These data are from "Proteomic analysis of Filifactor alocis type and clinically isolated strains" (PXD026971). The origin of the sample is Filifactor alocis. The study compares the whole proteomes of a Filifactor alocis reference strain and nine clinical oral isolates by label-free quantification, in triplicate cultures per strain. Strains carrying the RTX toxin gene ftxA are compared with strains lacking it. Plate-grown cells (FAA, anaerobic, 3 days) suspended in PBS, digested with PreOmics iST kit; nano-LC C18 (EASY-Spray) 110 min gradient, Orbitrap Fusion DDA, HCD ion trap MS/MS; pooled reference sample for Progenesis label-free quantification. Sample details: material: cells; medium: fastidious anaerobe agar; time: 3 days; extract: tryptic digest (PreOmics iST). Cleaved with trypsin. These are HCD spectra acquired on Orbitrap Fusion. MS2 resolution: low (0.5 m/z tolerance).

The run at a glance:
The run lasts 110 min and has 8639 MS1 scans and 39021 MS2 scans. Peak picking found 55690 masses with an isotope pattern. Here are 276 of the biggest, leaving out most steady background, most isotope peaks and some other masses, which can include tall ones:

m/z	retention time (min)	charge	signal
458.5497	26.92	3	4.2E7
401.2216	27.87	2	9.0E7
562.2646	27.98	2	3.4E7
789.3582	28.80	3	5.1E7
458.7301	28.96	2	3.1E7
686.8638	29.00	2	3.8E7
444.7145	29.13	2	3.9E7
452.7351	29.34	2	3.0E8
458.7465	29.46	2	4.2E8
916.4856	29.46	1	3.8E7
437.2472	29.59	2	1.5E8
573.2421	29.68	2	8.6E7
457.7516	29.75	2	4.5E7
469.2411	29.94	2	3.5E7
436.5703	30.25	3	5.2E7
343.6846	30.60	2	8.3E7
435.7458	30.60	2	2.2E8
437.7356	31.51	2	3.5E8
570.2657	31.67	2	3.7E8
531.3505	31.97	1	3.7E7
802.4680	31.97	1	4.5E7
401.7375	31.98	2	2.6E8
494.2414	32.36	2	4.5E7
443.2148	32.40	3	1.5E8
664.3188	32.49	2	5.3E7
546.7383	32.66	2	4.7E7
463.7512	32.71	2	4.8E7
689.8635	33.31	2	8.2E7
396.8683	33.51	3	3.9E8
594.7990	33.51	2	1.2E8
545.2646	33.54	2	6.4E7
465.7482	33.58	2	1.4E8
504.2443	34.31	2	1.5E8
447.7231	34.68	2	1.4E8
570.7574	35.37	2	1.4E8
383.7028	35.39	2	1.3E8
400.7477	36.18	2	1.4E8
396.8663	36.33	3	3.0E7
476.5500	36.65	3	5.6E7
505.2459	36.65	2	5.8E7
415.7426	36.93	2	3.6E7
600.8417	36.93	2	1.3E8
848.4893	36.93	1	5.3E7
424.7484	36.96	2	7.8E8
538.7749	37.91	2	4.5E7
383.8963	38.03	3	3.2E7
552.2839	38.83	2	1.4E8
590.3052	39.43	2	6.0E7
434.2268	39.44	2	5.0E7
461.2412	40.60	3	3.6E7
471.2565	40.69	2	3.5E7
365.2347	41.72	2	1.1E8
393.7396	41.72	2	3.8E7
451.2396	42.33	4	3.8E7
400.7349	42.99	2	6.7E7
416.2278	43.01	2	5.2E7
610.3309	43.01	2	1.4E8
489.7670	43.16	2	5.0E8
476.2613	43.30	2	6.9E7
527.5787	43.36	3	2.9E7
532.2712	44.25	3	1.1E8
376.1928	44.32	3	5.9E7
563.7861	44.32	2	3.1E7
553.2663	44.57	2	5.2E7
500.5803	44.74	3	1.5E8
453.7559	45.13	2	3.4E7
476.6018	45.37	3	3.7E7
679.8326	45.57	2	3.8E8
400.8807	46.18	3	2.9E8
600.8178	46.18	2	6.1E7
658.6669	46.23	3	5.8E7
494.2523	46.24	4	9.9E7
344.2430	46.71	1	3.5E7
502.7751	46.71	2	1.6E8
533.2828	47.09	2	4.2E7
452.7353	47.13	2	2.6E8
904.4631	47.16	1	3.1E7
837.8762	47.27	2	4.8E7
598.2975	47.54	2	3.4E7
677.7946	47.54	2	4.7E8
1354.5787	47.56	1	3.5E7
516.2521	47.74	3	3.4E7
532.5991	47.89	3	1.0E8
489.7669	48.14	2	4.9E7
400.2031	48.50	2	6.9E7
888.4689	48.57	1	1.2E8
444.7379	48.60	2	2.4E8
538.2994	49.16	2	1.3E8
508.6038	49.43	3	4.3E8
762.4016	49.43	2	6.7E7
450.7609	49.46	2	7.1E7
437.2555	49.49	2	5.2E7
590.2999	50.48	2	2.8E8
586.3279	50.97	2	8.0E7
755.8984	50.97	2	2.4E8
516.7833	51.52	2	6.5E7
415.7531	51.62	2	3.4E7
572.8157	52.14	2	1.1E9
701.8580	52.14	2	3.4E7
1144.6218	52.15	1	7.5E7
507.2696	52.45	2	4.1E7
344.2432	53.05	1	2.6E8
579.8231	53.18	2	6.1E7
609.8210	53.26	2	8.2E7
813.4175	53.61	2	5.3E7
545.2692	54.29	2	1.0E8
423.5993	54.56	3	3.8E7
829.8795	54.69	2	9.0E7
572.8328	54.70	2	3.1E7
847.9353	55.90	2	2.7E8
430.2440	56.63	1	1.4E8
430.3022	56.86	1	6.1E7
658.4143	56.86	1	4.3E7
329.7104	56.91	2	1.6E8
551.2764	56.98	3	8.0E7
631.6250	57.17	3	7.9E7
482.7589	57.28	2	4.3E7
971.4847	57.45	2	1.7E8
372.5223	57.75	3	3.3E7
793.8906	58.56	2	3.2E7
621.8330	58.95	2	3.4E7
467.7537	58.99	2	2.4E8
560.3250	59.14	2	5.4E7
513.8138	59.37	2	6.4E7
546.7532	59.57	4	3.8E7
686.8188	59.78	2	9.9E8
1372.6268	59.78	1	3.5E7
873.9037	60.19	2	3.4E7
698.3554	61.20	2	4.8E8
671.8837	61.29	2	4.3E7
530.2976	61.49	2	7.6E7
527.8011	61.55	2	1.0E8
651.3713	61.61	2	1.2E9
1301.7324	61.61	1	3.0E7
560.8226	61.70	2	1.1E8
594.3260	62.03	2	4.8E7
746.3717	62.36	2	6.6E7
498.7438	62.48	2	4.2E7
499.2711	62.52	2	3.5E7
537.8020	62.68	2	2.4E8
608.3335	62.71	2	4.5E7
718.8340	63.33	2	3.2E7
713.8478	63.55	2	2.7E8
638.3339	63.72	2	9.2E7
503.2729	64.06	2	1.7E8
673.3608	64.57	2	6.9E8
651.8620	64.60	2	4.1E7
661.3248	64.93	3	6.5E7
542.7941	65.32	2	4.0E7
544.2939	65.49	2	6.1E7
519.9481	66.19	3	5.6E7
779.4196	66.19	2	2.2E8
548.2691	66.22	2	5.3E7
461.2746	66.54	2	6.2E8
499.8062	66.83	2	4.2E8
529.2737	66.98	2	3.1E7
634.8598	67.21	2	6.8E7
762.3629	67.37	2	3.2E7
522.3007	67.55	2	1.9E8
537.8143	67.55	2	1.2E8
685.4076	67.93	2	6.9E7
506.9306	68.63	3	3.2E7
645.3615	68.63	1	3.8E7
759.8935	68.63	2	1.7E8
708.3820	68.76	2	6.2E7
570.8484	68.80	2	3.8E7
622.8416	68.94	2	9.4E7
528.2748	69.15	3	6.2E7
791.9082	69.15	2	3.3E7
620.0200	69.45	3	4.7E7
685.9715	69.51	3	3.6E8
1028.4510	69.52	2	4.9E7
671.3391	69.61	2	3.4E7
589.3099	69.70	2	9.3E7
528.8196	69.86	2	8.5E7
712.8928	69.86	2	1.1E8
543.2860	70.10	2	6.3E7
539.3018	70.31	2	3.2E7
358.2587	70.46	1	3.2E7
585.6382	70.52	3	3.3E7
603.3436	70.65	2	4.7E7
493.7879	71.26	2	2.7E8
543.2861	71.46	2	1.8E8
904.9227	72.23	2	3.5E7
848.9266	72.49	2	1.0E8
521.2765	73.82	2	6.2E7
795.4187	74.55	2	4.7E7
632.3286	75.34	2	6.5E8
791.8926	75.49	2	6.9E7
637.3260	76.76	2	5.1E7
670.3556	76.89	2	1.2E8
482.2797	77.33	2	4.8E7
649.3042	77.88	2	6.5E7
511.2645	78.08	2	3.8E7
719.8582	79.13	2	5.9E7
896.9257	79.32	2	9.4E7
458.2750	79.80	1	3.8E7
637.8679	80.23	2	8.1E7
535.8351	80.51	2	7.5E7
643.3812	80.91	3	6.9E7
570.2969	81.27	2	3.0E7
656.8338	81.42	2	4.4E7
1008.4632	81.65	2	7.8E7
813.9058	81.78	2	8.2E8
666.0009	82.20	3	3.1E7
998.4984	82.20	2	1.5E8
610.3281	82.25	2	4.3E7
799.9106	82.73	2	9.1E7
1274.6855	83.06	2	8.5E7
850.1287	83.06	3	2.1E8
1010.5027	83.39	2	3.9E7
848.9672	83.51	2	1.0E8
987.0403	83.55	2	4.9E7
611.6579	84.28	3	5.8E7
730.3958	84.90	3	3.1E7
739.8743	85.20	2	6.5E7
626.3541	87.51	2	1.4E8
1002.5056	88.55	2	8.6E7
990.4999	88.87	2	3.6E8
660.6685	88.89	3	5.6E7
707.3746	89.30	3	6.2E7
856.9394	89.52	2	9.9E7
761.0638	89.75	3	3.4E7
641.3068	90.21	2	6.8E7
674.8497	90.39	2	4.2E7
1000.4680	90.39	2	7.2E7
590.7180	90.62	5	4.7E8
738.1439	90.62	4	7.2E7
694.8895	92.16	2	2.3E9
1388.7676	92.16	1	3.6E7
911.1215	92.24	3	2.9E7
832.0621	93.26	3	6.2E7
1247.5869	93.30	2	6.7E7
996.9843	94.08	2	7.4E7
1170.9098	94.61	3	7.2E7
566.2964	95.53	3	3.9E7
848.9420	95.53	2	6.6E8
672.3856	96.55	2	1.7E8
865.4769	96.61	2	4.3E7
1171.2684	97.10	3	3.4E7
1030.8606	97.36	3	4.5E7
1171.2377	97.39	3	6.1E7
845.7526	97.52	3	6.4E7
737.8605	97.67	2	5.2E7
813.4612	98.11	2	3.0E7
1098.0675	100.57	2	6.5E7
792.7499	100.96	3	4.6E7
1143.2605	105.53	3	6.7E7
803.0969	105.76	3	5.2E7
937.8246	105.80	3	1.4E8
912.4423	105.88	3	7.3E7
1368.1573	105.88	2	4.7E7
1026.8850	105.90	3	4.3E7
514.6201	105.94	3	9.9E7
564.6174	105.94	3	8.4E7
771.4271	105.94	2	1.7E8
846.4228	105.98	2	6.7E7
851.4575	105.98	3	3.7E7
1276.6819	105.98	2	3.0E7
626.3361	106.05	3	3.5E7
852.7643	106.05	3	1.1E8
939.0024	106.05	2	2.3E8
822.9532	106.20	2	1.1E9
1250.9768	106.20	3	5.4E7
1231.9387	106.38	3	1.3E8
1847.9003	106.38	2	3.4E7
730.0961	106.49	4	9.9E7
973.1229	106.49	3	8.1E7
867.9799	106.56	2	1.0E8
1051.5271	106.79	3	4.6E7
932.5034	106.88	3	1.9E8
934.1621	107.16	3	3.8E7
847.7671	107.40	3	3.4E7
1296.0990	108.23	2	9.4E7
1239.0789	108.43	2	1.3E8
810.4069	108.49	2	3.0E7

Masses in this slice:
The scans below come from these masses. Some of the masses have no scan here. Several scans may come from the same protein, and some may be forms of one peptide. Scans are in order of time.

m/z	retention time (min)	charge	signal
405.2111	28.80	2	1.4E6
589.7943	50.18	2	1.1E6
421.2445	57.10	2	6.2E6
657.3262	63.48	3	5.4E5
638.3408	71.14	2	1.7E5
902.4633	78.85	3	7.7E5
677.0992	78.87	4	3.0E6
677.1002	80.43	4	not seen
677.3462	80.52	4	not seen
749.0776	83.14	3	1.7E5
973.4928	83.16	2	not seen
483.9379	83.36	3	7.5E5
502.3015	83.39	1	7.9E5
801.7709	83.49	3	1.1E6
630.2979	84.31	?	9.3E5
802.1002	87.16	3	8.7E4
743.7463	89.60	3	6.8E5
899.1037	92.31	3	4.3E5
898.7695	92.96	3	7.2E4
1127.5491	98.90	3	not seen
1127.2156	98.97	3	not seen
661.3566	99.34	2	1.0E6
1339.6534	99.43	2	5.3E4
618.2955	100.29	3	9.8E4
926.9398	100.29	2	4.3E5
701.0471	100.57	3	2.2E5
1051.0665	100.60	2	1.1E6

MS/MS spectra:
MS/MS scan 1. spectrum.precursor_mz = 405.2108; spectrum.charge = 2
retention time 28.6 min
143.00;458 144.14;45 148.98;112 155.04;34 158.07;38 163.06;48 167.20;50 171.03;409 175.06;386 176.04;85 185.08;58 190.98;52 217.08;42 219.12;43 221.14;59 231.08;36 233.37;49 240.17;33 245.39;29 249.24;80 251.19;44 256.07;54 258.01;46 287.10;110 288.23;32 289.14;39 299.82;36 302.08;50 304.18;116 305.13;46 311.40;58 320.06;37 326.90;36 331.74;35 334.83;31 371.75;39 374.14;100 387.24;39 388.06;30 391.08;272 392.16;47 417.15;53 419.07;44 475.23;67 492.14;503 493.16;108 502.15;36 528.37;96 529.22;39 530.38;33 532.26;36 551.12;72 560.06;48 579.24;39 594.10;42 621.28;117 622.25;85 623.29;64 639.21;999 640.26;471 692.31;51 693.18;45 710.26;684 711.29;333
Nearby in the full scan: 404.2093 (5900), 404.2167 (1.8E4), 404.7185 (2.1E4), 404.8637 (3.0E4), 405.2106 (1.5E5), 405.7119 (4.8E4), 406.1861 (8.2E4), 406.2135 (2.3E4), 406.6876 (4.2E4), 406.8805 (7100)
What each peak is: 175.06 = y1, 304.18 = y2, 391.08 = y3, 492.14 = y4, 639.21 = y5, 710.26 = y6, 171.03 = b2, 419.07 = b4, 287.10 = y2-17, 374.14 = y3-17, 621.28 = y5-18, 692.31 = y6-18, 143.00 = a2, 392.16 = y3 iso1, 493.16 = y4 iso1, 640.26 = y5 iso1, 711.29 = y6 iso1
Possible peptides:
#1 VAFTSER [0.99]

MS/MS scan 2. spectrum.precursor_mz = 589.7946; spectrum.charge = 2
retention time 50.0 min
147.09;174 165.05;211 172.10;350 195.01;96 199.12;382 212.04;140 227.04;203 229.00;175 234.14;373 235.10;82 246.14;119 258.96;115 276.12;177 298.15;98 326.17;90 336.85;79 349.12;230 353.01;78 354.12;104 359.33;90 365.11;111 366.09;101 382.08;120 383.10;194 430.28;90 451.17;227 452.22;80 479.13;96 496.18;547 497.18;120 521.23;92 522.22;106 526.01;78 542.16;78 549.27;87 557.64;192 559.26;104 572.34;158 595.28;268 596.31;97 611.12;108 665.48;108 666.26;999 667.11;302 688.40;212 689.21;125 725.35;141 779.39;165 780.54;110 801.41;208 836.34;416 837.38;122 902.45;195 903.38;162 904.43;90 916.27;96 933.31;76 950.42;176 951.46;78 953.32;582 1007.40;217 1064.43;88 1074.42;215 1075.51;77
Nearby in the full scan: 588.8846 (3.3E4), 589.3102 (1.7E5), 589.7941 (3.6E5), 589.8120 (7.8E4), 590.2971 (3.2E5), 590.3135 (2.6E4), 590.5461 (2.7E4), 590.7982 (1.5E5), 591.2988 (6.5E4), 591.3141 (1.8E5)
What each peak is: 147.09 = y1, 234.14 = y2, 349.12 = y3, 496.18 = y4, 595.28 = y5, 666.26 = y6, 779.39 = y7, 836.34 = y8, 950.42 = y9, 1007.40 = y10, 1064.43 = y11, 172.10 = b2, 229.00 = b3, 479.13 = y4-17, 933.31 = y9-17, 212.04 = b3-17, 382.08 = b5-18, 383.10 = b5-17, 497.18 = y4 iso1, 596.31 = y5 iso1, 667.11 = y6 iso1, 837.38 = y8 iso1, 951.46 = y9 iso1
Possible peptides:
#1 NGGNGIAVFDSK [0.99]

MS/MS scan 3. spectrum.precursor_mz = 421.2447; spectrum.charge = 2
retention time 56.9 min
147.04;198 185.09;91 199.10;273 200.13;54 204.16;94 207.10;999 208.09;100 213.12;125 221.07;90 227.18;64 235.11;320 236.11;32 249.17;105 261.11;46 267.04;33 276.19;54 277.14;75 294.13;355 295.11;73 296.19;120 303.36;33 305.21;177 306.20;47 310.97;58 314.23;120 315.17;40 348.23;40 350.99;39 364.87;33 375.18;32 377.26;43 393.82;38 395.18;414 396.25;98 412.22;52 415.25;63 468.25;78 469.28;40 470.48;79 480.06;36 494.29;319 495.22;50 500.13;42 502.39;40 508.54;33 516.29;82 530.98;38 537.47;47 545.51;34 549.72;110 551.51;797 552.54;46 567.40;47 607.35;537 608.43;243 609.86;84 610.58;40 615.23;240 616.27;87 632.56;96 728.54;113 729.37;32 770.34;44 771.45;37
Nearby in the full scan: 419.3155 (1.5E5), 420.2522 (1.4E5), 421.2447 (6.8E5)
What each peak is: 147.04 = y1, 294.13 = y2, 395.18 = y3, 494.29 = y4, 607.35 = y5, 770.34 = y6, 235.11 = b2, 348.23 = b3, 276.19 = y2-18, 277.14 = y2-17, 207.10 = a2, 412.22 = precursor-18^2, 396.25 = y3 iso1, 495.22 = y4 iso1, 608.43 = y5 iso1
Possible peptides:
#1 AYLVTFK [0.99]

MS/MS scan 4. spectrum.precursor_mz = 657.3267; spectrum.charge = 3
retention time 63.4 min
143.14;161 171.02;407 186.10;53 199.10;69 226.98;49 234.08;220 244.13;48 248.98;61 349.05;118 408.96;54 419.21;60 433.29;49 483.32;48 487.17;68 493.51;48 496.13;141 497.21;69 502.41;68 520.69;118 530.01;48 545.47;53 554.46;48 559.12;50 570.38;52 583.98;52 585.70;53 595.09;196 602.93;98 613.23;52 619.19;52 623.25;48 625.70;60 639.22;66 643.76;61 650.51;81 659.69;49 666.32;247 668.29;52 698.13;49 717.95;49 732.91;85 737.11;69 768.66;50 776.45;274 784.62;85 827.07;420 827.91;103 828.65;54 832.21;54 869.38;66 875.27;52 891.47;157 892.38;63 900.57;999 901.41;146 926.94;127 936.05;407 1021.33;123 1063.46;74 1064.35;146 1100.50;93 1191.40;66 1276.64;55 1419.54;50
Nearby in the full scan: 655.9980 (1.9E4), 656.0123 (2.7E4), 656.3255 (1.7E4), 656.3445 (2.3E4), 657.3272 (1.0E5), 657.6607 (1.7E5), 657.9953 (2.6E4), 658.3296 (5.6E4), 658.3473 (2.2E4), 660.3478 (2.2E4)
What each peak is: 234.08 = y2, 349.05 = y3, 496.13 = y4, 595.09 = y5, 666.32 = y6, 1064.35 = y11, 668.29 = y13^2, 732.91 = y14^2, 776.45 = y15^2, 827.07 = y16^2, 900.57 = y17^2, 936.05 = y18^2, 171.02 = b2, 419.21 = b4, 1191.40 = b12, 891.47 = y17-18^2, 926.94 = y18-18^2, 643.76 = b13-18^2, 143.14 = a2
Possible peptides:
#1 VAFTSERN(+0.98)GGNGIAVFDSK [0.50]
#2 VAFTSERNGGN(+0.98)GIAVFDSK [0.45]

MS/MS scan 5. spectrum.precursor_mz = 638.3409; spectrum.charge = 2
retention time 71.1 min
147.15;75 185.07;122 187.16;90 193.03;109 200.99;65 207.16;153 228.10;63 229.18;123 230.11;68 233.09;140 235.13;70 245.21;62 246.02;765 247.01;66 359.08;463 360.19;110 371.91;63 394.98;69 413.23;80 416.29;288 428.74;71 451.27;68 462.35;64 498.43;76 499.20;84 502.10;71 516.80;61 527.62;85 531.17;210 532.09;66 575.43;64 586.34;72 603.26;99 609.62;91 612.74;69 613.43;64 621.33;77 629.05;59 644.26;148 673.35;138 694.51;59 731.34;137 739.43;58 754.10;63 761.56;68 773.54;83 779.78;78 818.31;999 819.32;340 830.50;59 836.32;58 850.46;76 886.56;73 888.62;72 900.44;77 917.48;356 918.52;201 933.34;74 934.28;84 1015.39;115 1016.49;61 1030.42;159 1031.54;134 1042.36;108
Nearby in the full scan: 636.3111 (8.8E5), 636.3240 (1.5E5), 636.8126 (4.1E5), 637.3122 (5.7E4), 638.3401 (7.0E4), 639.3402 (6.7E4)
What each peak is: -
Possible peptides: none found

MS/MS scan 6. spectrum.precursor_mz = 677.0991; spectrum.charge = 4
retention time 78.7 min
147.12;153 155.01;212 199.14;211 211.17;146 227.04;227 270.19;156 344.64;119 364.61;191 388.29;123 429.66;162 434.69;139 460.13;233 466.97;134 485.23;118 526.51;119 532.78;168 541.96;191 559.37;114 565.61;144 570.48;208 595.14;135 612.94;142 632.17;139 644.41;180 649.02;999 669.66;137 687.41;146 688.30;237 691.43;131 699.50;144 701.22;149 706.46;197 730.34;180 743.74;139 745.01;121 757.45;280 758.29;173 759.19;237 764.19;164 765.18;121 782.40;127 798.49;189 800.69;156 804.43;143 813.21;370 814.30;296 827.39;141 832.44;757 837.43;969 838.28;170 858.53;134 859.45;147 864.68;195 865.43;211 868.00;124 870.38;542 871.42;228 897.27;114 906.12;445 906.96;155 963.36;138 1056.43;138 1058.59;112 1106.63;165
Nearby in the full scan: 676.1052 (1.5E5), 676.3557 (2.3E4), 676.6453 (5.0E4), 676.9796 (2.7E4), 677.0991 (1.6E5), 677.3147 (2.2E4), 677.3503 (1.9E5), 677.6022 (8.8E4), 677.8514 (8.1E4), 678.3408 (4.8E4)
What each peak is: 147.12 = y1, 757.45 = y7, 870.38 = y8, 1106.63 = y10, 526.51 = y14^3, 837.43 = y15^2, 906.12 = y16^2, 730.34 = y19^3, 832.44 = y22^3, 211.17 = b2, 782.40 = b7, 743.74 = b13^2, 800.69 = b14^2, 758.29 = y7 iso1, 871.42 = y8 iso1
Possible peptides:
#1 LPGYSTYLHPIDQNHVLGFGYSVK [0.99]

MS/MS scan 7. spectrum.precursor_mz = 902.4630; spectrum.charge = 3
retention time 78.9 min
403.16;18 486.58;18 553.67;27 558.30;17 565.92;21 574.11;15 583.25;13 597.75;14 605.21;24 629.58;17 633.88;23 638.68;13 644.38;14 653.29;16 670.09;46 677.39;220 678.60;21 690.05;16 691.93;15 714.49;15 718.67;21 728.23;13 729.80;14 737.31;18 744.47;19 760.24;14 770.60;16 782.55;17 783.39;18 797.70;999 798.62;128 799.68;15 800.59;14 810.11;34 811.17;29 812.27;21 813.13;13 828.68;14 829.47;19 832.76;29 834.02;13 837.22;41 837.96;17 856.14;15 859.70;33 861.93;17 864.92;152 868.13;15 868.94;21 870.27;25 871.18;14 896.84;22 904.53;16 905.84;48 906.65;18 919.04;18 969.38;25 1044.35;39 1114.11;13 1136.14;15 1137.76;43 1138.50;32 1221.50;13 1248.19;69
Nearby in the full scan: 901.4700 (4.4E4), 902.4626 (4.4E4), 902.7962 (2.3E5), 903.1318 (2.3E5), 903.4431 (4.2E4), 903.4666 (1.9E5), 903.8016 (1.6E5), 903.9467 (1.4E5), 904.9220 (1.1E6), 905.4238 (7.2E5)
Same neutral mass as scan 6, at another charge and at about the same time. Recurring here: that scan's y8, y15^2 and y16^2.
What each peak is: 870.27 = y8, 969.38 = y9, 553.67 = y10^2, 837.22 = y15^2, 905.84 = y16^2, 1248.19 = y22^2, 864.92 = y23^3, 868.94 = b15^2, 871.18 = y8 iso1
Possible peptides:
#1 LPGYSTYLHPIDQNHVLGFGYSVK [0.90]

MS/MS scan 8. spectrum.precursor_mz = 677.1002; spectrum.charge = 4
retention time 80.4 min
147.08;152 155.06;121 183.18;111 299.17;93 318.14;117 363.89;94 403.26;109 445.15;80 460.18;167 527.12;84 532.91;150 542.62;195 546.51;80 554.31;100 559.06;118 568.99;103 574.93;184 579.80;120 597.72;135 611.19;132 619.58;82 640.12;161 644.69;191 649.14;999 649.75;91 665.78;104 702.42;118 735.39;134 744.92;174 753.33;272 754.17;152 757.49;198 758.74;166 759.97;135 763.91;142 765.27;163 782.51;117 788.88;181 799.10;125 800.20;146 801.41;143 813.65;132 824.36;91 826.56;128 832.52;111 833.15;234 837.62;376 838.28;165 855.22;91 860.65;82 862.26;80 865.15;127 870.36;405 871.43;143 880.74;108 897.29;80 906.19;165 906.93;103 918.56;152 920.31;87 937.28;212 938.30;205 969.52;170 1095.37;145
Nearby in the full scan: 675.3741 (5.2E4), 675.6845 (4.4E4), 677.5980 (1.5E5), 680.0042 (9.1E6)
The same precursor as scan 6, but 2 min later. Recurring here: scan 6's b7, y1, y7, y8, y15^2 and y16^2.
What each peak is: 147.08 = y1, 757.49 = y7, 870.36 = y8, 969.52 = y9, 788.88 = y14^2, 837.62 = y15^2, 906.19 = y16^2, 813.65 = y21^3, 782.51 = b7, 918.56 = b16^2, 183.18 = a2, 871.43 = y8 iso1
Possible peptides:
#1 LPGYSTYLHPIDQNHVLGFGYSVK [0.99]

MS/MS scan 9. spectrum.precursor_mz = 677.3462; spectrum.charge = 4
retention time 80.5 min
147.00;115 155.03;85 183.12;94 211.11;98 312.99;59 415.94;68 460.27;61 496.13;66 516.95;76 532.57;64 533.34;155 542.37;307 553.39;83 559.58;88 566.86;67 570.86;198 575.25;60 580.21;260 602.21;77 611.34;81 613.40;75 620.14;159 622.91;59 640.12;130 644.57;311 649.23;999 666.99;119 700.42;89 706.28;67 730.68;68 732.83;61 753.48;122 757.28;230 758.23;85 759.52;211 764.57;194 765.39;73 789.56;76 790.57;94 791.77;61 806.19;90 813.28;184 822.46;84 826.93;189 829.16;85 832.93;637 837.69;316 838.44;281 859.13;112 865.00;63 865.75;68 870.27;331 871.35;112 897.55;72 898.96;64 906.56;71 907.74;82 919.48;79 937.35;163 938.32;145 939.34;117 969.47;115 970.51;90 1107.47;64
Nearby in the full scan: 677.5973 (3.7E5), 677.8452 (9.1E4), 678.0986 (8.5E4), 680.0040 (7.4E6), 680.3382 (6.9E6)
Against scan 8, the neutral mass is about 0.98 Da heavier. Recurring here: scan 8's y1, y7, y8, y9, y15^2 and y16^2.
What each peak is: 147.00 = y1, 496.13 = y4, 553.39 = y5, 700.42 = y6, 757.28 = y7, 870.27 = y8, 969.47 = y9, 611.34 = y11^2, 732.83 = y13^2, 789.56 = y14^2, 837.69 = y15^2, 906.56 = y16^2, 759.52 = y20^3, 832.93 = y22^3, 211.11 = b2, 516.95 = b9^2, 580.21 = b15^3, 897.55 = y16-18^2, 183.12 = a2, 758.23 = y7 iso1, 871.35 = y8 iso1, 970.51 = y9 iso1
Possible peptides:
#1 LPGYSTYLHPIDQN(+0.98)HVLGFGYSVK [0.75]
#2 LPGYSTYLHPIDQ(+0.98)NHVLGFGYSVK [0.05]

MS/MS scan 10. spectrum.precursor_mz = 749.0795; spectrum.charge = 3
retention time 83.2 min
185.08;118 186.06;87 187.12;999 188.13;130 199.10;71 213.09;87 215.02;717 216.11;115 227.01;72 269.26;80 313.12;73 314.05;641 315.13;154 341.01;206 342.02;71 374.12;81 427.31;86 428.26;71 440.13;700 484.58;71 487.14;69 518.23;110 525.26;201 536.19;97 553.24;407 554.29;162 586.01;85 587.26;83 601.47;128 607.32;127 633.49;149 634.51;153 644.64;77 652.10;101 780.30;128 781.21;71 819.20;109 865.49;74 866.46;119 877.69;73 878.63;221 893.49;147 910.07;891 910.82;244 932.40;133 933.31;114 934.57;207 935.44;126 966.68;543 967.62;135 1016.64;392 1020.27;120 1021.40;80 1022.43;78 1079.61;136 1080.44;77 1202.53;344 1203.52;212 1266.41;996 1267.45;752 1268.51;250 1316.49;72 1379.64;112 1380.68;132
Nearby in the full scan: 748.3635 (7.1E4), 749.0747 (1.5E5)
What each peak is: 518.23 = y4, 780.30 = y6, 893.49 = y7, 1266.41 = y10, 1379.64 = y11, 910.07 = y15^2, 966.68 = y16^2, 644.64 = y16^3, 215.02 = b2, 314.05 = b3, 427.31 = b4, 866.46 = b8, 187.12 = a2, 781.21 = y6 iso1, 1267.45 = y10 iso1
Possible peptides:
#1 TLVLPENVIPM(+15.99)ELYVDQKK [0.99]

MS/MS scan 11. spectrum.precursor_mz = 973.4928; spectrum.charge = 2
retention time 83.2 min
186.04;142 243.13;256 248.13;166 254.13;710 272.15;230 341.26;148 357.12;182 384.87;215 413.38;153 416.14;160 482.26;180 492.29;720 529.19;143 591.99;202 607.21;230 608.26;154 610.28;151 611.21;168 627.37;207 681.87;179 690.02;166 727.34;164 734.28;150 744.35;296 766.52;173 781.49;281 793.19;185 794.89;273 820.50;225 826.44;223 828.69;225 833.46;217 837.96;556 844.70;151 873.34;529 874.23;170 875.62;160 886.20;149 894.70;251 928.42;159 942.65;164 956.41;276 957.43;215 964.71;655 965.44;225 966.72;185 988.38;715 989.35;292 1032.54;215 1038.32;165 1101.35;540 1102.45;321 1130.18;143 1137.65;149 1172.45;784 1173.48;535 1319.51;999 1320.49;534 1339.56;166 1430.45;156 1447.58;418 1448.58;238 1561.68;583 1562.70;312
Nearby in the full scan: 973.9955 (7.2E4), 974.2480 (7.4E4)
What each peak is: 492.29 = y4, 607.21 = y5, 744.35 = y6, 873.34 = y7, 988.38 = y8, 1101.35 = y9, 1172.45 = y10, 1319.51 = y11, 1447.58 = y12, 1561.68 = y13, 781.49 = y13^2, 837.96 = y14^2, 272.15 = b3, 627.37 = b6, 1339.56 = b12, 727.34 = y6-17, 254.13 = b3-18, 482.26 = b5-17, 610.28 = b6-17, 357.12 = a4, 964.71 = precursor-18^2, 874.23 = y7 iso1, 989.35 = y8 iso1, 1102.45 = y9 iso1, 1173.48 = y10 iso1, 1320.49 = y11 iso1, 1448.58 = y12 iso1, 1562.70 = y13 iso1
Possible peptides:
#1 GTLLNQFALDEHDGFLR [0.99]

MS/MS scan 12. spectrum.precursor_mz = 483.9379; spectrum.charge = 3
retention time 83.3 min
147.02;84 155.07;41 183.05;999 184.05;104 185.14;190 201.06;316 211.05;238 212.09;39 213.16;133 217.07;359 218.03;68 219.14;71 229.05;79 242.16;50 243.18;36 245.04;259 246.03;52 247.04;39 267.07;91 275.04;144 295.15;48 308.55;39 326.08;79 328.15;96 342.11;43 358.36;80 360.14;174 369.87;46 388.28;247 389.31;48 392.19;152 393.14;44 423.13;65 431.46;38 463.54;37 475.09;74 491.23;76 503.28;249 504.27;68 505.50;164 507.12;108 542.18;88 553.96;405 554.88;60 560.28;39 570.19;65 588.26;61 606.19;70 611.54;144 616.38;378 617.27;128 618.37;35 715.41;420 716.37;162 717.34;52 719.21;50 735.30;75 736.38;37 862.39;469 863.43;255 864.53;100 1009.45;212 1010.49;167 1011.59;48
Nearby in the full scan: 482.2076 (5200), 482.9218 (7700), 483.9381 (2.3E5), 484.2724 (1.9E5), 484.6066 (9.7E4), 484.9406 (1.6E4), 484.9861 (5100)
What each peak is: 147.02 = y1, 275.04 = y2, 388.28 = y3, 503.28 = y4, 616.38 = y5, 715.41 = y6, 358.36 = y6^2, 862.39 = y7, 1009.45 = y8, 505.50 = y8^2, 553.96 = y9^2, 611.54 = y10^2, 229.05 = b2, 588.26 = b5, 735.30 = b6, 211.05 = b2-18, 326.08 = b3-18, 570.19 = b5-18, 201.06 = a2, 389.31 = y3 iso1, 504.27 = y4 iso1, 617.27 = y5 iso1, 716.37 = y6 iso1, 736.38 = b6 iso1, 863.43 = y7 iso1, 1010.49 = y8 iso1
Possible peptides:
#1 EVDPFFVIDLKK [0.99]

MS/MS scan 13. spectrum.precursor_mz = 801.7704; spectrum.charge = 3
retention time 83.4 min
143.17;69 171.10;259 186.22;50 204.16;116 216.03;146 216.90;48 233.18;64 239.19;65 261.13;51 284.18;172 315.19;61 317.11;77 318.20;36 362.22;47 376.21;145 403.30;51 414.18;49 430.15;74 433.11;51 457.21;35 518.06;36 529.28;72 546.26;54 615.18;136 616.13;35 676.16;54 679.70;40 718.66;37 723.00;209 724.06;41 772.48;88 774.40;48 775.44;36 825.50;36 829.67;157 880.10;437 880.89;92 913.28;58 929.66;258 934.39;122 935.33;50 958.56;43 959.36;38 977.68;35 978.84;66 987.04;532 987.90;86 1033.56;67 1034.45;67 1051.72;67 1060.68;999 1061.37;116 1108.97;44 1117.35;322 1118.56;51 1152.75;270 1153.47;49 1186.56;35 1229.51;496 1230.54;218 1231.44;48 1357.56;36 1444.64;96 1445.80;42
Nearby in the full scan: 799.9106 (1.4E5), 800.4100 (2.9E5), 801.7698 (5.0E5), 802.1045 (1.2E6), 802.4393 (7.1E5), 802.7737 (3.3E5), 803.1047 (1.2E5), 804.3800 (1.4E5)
What each peak is: 204.16 = y2, 317.11 = y3, 430.15 = y4, 774.40 = y7, 934.39 = y8, 1033.56 = y9, 1229.51 = y11, 615.18 = y11^2, 1357.56 = y12, 1444.64 = y13, 723.00 = y13^2, 772.48 = y14^2, 829.67 = y15^2, 880.10 = y16^2, 929.66 = y17^2, 987.04 = y18^2, 1060.68 = y19^2, 1117.35 = y20^2, 1152.75 = y21^2, 171.10 = b2, 284.18 = b3, 546.26 = b5, 216.03 = b4^2 or y4^2, 935.33 = y8 iso1, 1230.54 = y11 iso1, 1445.80 = y13 iso1
Possible peptides:
#1 VAIFDVTNVSKPVVC(+57.02)SEQLIGK [0.99]

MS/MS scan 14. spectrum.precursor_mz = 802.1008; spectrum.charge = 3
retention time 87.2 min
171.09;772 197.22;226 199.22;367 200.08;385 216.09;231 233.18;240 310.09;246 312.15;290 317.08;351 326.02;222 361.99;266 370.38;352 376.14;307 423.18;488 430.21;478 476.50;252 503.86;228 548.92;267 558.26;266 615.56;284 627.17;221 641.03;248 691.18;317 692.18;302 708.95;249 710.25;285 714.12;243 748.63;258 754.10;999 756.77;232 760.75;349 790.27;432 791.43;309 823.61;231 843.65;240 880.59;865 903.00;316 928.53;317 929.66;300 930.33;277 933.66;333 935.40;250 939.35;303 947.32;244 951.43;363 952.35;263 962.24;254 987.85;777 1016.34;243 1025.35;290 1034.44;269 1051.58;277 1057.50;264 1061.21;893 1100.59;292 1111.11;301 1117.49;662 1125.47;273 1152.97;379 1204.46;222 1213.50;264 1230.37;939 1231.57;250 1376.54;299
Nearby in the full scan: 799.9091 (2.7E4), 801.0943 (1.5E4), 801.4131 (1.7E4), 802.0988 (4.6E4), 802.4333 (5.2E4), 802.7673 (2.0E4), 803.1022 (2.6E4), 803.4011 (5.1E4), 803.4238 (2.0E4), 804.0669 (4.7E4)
Against scan 13, this peptide measures about 0.99 Da heavier. Recurring here: scan 13's b2, y3, y4, y11^2, y16^2, y20^2 and y21^2.
What each peak is: 317.08 = y3, 430.21 = y4, 935.40 = y8, 1034.44 = y9, 1230.37 = y11, 615.56 = y11^2, 880.59 = y16^2, 930.33 = y17^2, 1061.21 = y19^2, 1117.49 = y20^2, 1152.97 = y21^2, 171.09 = b2, 1016.34 = y9-18, 1213.50 = y11-17, 216.09 = b4^2 or y4^2, 627.17 = b6-18 or b12-18^2, 987.85 = b18^2 or y18^2, 1231.57 = y11 iso1
Possible peptides:
#1 VAIFDVTNVSKPVVC(+57.02)SEQ(+0.98)LIGK [0.75]
#2 VAIFDVTN(+0.98)VSKPVVC(+57.02)SEQLIGK [0.05]

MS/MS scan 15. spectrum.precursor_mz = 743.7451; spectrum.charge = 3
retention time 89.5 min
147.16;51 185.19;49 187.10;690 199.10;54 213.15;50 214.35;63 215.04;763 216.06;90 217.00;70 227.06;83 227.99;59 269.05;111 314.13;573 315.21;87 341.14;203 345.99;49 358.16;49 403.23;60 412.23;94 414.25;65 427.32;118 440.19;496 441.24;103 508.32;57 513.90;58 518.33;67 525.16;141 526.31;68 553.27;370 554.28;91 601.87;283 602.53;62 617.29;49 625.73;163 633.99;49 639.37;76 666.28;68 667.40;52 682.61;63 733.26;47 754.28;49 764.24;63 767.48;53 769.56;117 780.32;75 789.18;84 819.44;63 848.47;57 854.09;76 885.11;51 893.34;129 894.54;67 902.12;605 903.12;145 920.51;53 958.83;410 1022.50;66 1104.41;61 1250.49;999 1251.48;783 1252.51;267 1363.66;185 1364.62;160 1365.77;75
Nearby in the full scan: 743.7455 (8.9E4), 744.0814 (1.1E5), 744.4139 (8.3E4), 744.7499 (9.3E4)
Compared with scan 10, the neutral mass is about 16.00 Da lighter. Shared peaks include scan 10's b2, b3, b4, y4, y6 and y7. Shifted by that mass, divided by the ion's charge: scan 10's y10 to 1250.49, y11 to 1363.66, y15^2 to 902.12, y16^2 to 958.83, y16^3 to 639.37.
What each peak is: 147.16 = y1, 403.23 = y3, 518.33 = y4, 617.29 = y5, 780.32 = y6, 893.34 = y7, 1022.50 = y8, 1250.49 = y10, 625.73 = y10^2, 1363.66 = y11, 682.61 = y11^2, 789.18 = y13^2, 902.12 = y15^2, 601.87 = y15^3, 958.83 = y16^2, 639.37 = y16^3, 215.04 = b2, 314.13 = b3, 427.32 = b4, 767.48 = b7, 848.47 = b8-18, 187.10 = a2, 1251.48 = y10 iso1, 1364.62 = y11 iso1
Possible peptides:
#1 TLVLPENVIPMELYVDQKK [0.99]

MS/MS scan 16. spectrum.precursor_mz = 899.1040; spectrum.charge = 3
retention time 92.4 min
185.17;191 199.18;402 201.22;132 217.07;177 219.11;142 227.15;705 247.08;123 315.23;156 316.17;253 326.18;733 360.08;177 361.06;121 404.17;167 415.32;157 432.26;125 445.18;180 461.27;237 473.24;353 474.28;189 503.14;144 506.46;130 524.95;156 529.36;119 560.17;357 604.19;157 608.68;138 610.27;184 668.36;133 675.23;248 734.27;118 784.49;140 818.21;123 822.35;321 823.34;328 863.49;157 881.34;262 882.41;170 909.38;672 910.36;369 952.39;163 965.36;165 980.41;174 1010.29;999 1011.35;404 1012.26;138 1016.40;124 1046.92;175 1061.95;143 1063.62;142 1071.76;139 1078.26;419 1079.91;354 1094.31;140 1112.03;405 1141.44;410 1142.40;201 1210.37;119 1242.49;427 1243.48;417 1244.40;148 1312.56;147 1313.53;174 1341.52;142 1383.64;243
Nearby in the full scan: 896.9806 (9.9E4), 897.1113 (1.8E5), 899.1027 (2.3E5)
What each peak is: 461.27 = y4, 560.17 = y5, 675.23 = y6, 822.35 = y7, 909.38 = y8, 1141.44 = y10, 1242.49 = y11, 1341.52 = y12, 227.15 = b2, 326.18 = b3, 473.24 = b4, 668.36 = b12-18^2, 199.18 = a2, 1010.29 = y9 or b18^2, 910.36 = y8 iso1, 1142.40 = y10 iso1, 1243.48 = y11 iso1
Possible peptides:
#1 IIVFPGNYTSNM(+15.99)VTMTSFDVATNR picked at isotope +1 [0.90]

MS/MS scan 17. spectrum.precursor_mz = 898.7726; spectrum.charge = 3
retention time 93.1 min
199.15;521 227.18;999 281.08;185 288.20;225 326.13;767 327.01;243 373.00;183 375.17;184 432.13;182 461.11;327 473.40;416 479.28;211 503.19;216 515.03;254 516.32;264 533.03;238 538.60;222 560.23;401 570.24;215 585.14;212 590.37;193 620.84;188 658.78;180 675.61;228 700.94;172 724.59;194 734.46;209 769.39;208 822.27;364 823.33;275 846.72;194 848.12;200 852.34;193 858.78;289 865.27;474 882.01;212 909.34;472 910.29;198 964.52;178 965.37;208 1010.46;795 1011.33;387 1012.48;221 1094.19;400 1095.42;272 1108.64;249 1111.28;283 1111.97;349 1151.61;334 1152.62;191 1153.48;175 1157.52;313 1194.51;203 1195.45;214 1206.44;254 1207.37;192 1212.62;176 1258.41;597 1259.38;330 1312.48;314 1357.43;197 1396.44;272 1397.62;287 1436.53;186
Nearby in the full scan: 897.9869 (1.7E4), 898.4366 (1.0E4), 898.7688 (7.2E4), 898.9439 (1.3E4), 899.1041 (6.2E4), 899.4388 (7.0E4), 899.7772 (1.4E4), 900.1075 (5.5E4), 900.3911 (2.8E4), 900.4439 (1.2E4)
What each peak is: 461.11 = y4, 560.23 = y5, 822.27 = y7, 909.34 = y8, 1157.52 = y10, 1258.41 = y11, 1357.43 = y12, 1111.97 = y20^2, 227.18 = b2, 326.13 = b3, 473.40 = b4, 570.24 = b5, 1206.44 = b11, 1436.53 = b13, 769.39 = b14^2, 373.00 = y3-17, 1108.64 = b20-18^2, 1194.51 = b22-18^2, 199.15 = a2, 1010.46 = y9 or b18^2, 910.29 = y8 iso1, 1207.37 = b11 iso1, 1259.38 = y11 iso1
Possible peptides:
#1 IIVFPGNYTSNMVTM(+15.99)TSFDVATNR [0.99]

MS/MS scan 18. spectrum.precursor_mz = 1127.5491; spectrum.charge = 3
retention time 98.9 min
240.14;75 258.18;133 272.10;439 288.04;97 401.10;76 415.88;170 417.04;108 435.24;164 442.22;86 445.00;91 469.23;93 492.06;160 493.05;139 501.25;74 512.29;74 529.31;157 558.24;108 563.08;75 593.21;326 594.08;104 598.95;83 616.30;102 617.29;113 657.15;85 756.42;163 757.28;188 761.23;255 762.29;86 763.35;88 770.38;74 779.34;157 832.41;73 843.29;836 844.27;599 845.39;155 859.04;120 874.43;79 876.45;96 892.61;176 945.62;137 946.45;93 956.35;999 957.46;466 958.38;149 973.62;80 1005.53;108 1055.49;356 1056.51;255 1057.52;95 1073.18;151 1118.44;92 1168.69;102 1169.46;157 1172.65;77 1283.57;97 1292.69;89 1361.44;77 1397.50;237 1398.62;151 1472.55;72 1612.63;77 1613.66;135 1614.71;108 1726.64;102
What each peak is: 272.10 = y2, 435.24 = y3, 492.06 = y4, 593.21 = y5, 756.42 = y6, 843.29 = y7, 956.35 = y8, 1055.49 = y9, 1168.69 = y10, 1283.57 = y11, 1397.50 = y12, 763.35 = y13^2, 1612.63 = y14, 288.04 = b3, 529.31 = b5, 616.30 = b6, 779.34 = b7, 892.61 = b8, 512.29 = b5-17, 761.23 = b7-18, 874.43 = b8-18, 1361.44 = b13-17, 501.25 = a5, 594.08 = y5 iso1, 957.46 = y8 iso1, 1056.51 = y9 iso1, 1398.62 = y12 iso1
Possible peptides:
#1 SAEQISYIGNGEELYLSQNDLVISYTGYPR picked at isotope +1 [0.50]
#2 SAEQISYIGN(+0.98)GEELYLSQNDLVISYTGYPR [0.25]
#3 SAEQISYIGNGEELYLSQN(+0.98)DLVISYTGYPR [0.15]

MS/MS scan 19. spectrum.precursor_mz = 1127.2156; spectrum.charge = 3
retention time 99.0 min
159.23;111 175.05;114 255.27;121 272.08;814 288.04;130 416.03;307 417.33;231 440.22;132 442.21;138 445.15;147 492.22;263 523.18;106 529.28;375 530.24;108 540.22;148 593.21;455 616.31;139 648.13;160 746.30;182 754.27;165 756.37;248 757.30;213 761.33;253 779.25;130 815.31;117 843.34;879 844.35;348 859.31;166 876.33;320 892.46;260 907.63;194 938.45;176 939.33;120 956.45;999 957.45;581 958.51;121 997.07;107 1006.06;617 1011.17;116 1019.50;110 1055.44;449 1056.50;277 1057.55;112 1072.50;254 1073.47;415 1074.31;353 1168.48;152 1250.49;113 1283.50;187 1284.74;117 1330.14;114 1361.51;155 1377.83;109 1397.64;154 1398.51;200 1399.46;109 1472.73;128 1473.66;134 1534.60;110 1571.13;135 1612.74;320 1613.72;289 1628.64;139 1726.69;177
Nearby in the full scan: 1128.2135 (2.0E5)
What each peak is: 175.05 = y1, 272.08 = y2, 492.22 = y4, 593.21 = y5, 756.37 = y6, 843.34 = y7, 956.45 = y8, 1055.44 = y9, 1168.48 = y10, 1283.50 = y11, 1397.64 = y12, 1612.74 = y14, 288.04 = b3, 416.03 = b4, 529.28 = b5, 616.31 = b6, 779.25 = b7, 892.46 = b8, 746.30 = b14^2, 938.45 = y8-18, 761.33 = b7-18, 1361.51 = b13-17, 530.24 = b5 iso1, 844.35 = y7 iso1, 939.33 = y8-18 iso1, 957.45 = y8 iso1, 1056.50 = y9 iso1, 1613.72 = y14 iso1
Possible peptides:
#1 SAEQISYIGNGEELYLSQNDLVISYTGYPR [0.99]

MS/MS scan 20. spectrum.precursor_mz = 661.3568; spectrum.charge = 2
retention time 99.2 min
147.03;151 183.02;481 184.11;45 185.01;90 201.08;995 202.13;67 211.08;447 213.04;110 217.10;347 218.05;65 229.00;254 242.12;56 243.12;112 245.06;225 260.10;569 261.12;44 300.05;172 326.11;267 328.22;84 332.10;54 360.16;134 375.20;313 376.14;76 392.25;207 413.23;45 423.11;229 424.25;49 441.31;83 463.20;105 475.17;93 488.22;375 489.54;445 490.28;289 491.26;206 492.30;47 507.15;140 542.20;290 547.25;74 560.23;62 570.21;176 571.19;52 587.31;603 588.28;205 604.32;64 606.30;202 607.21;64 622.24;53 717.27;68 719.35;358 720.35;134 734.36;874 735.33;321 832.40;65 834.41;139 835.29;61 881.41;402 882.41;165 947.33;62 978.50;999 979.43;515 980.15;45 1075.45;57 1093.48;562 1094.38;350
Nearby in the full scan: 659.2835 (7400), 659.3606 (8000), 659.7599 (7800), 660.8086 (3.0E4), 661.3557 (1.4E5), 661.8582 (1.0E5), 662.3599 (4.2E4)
Against scan 12, the neutral mass is about 128.09 Da lighter. Recurring here: scan 12's b2 and y1. Shifted by that mass: that scan's y3 to 260.10 (y2 here), y4 to 375.20 (y3 here), y5 to 488.22 (y4 here), y6 to 587.31 (y5 here), y7 to 734.36 (y6 here).
What each peak is: 147.03 = y1, 260.10 = y2, 375.20 = y3, 488.22 = y4, 587.31 = y5, 734.36 = y6, 881.41 = y7, 978.50 = y8, 1093.48 = y9, 547.25 = y9^2, 229.00 = b2, 834.41 = b7, 947.33 = b8, 242.12 = y2-18, 243.12 = y2-17, 1075.45 = y9-18, 211.08 = b2-18, 326.11 = b3-18, 423.11 = b4-18, 570.21 = b5-18, 201.08 = a2, 413.23 = a4, 560.23 = a5, 441.31 = y7^2 or b4, 376.14 = y3 iso1, 424.25 = b4-18 iso1, 835.29 = b7 iso1, 882.41 = y7 iso1, 979.43 = y8 iso1, 1094.38 = y9 iso1
Possible peptides:
#1 EVDPFFVIDLK [0.99]

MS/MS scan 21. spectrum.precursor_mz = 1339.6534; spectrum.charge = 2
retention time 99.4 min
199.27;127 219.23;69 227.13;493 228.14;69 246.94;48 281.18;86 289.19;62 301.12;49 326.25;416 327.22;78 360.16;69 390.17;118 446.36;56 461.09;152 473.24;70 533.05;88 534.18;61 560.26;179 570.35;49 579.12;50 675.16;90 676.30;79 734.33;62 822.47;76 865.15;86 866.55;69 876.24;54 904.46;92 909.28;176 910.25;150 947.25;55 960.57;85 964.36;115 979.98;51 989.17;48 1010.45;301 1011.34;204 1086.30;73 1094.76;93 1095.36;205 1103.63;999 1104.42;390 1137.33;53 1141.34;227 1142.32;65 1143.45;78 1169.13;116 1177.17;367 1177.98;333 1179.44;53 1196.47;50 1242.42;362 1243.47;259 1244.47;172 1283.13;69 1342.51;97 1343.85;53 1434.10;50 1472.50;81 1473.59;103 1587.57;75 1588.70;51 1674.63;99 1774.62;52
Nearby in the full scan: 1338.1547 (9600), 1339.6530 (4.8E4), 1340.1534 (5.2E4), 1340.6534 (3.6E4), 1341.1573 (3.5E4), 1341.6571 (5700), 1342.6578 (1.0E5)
Against scan 17, this peptide measures about 16.00 Da lighter. Recurring here: that scan's b2, b3, b4, b5, y4, y5, y7 and y8. Moved by the same mass, divided by the ion's charge: scan 17's y10 to 1141.34, y11 to 1242.42, y20^2 to 1103.63.
What each peak is: 289.19 = y2, 390.17 = y3, 461.09 = y4, 560.26 = y5, 675.16 = y6, 822.47 = y7, 909.28 = y8, 1010.45 = y9, 1141.34 = y10, 1242.42 = y11, 1472.50 = y13, 1774.62 = y16, 1103.63 = y20^2, 1177.17 = y21^2, 1283.13 = y23^2, 227.13 = b2, 326.25 = b3, 473.24 = b4, 570.35 = b5, 904.46 = b8, 960.57 = y17-18^2, 199.27 = a2, 1011.34 = y9 iso1, 1142.32 = y10 iso1, 1243.47 = y11 iso1
Possible peptides:
#1 IIVFPGNYTSNMVTMTSFDVATNR [0.99]

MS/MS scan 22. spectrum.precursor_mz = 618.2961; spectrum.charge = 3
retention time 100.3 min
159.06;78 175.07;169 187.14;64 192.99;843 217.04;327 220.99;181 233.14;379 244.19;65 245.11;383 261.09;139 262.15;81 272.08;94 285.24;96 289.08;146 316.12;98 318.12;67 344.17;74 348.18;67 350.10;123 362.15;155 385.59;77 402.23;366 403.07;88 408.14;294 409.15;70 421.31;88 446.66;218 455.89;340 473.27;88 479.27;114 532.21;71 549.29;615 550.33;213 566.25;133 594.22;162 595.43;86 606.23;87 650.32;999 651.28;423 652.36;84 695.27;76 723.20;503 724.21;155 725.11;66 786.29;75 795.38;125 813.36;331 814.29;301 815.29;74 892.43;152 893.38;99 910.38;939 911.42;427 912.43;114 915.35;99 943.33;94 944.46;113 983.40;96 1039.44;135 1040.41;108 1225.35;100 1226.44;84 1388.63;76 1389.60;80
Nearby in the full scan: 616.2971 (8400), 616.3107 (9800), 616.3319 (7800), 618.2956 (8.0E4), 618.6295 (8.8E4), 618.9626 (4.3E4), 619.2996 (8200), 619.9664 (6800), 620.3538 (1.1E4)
What each peak is: 175.07 = y1, 289.08 = y2, 402.23 = y3, 549.29 = y4, 650.32 = y5, 813.36 = y6, 910.38 = y7, 455.89 = y7^2, 1039.44 = y8, 1388.63 = y10, 695.27 = y10^2, 220.99 = b2, 318.12 = b3, 233.14 = b4^2, 943.33 = b7, 272.08 = y2-17, 532.21 = y4-17, 795.38 = y6-18, 892.43 = y7-18, 446.66 = y7-18^2, 192.99 = a2, 786.29 = a6, 159.06 = W immonium, 403.07 = y3 iso1, 550.33 = y4 iso1, 651.28 = y5 iso1, 893.38 = y7-18 iso1, 911.42 = y7 iso1, 1389.60 = y10 iso1
Possible peptides:
#1 GYPFYWEPYTFLNR [0.99]

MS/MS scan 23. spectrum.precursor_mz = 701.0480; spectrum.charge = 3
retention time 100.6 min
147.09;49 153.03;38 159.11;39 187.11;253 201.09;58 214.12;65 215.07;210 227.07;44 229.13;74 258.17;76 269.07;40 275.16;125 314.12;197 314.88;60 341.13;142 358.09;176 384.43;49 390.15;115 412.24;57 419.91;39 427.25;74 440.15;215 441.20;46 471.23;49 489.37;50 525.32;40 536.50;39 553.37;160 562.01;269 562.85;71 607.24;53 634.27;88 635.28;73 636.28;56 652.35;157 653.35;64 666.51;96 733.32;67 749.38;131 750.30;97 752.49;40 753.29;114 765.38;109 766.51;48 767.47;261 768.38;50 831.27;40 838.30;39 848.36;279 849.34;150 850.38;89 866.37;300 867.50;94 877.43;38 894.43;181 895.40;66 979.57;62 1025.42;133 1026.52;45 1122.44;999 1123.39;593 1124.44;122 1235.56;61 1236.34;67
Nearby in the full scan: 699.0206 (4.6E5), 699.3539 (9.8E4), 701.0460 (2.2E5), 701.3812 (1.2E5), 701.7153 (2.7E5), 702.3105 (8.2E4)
Against scan 15, the neutral mass is about 128.09 Da lighter. Shared peaks include scan 15's b2, b3, b4, b7 and y1. Shifted by that mass: scan 15's y3 to 275.16 (y2 here), y4 to 390.15 (y3 here), y5 to 489.37 (y4 here), y6 to 652.35 (y5 here), y7 to 765.38 (y6 here).
What each peak is: 147.09 = y1, 275.16 = y2, 390.15 = y3, 489.37 = y4, 652.35 = y5, 765.38 = y6, 894.43 = y7, 1025.42 = y8, 1122.44 = y9, 562.01 = y9^2, 1235.56 = y10, 215.07 = b2, 314.12 = b3, 427.25 = b4, 653.35 = b6, 767.47 = b7, 866.37 = b8, 979.57 = b9, 258.17 = y2-17, 471.23 = y4-18, 634.27 = y5-18, 877.43 = y7-17, 749.38 = b7-18, 848.36 = b8-18, 187.11 = a2, 766.51 = y6 iso1, 768.38 = b7 iso1, 849.34 = b8-18 iso1, 867.50 = b8 iso1, 895.40 = y7 iso1, 1026.52 = y8 iso1, 1123.39 = y9 iso1
Possible peptides:
#1 TLVLPENVIPMELYVDQK [0.99]

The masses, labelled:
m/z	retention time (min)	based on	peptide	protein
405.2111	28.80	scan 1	VAFTSER	Beta propeller domain protein (D6GSR2)
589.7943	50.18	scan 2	NGGNGIAVFDSK	Beta propeller domain protein (D6GSR2)
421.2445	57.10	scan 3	AYLVTFK	Beta propeller domain protein (D6GSR2)
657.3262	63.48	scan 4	VAFTSERN(+0.98)GGNGIAVFDSK (site uncertain)	Beta propeller domain protein (D6GSR2)
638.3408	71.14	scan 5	unknown	-
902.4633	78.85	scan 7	LPGYSTYLHPIDQNHVLGFGYSVK	Beta propeller domain protein (D6GSR2)
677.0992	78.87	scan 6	LPGYSTYLHPIDQNHVLGFGYSVK	Beta propeller domain protein (D6GSR2)
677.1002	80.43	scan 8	LPGYSTYLHPIDQNHVLGFGYSVK	Beta propeller domain protein (D6GSR2)
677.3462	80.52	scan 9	LPGYSTYLHPIDQN(+0.98)HVLGFGYSVK (site uncertain)	Beta propeller domain protein (D6GSR2)
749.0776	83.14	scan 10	TLVLPENVIPM(+15.99)ELYVDQKK	Beta propeller domain protein (D6GSR2)
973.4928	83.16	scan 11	GTLLNQFALDEHDGFLR	Beta propeller domain protein (D6GSR2)
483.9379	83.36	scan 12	EVDPFFVIDLKK	Beta propeller domain protein (D6GSR2)
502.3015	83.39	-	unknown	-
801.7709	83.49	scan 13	VAIFDVTNVSKPVVC(+57.02)SEQLIGK	Beta propeller domain protein (D6GSR2)
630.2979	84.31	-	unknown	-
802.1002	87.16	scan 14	VAIFDVTNVSKPVVC(+57.02)SEQ(+0.98)LIGK (uncertain)	Beta propeller domain protein (D6GSR2), if the peptide is right
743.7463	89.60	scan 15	TLVLPENVIPMELYVDQKK	Beta propeller domain protein (D6GSR2)
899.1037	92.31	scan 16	IIVFPGNYTSNM(+15.99)VTMTSFDVATNR picked at isotope +1	Beta propeller domain protein (D6GSR2)
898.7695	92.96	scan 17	IIVFPGNYTSNMVTM(+15.99)TSFDVATNR	Beta propeller domain protein (D6GSR2)
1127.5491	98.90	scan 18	SAEQISYIGNGEELYLSQNDLVISYTGYPR picked at isotope +1 (modification uncertain)	Beta propeller domain protein (D6GSR2)
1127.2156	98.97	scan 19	SAEQISYIGNGEELYLSQNDLVISYTGYPR	Beta propeller domain protein (D6GSR2)
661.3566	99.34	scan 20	EVDPFFVIDLK	Beta propeller domain protein (D6GSR2)
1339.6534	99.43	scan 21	IIVFPGNYTSNMVTMTSFDVATNR	Beta propeller domain protein (D6GSR2)
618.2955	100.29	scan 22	GYPFYWEPYTFLNR	Beta propeller domain protein (D6GSR2)
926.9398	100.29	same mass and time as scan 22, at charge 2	GYPFYWEPYTFLNR	Beta propeller domain protein (D6GSR2)
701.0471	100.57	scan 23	TLVLPENVIPMELYVDQK	Beta propeller domain protein (D6GSR2)
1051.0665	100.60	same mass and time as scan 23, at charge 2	TLVLPENVIPMELYVDQK	Beta propeller domain protein (D6GSR2)

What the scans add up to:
- Scans 1, 2, 3, 4, 6, 7, 8, 9, 10, 11, 12, 13, 15, 16, 17, 18, 19, 20, 21, 22 and 23: 14 peptides of Beta propeller domain protein (HMPREF0389_01149, D6GSR2). These scans cover residues 206-224, 332-385, 404-417, 435-470, 496-514, 526-549 and 562-583 of its 713 residues. Scan 14 may belong here too.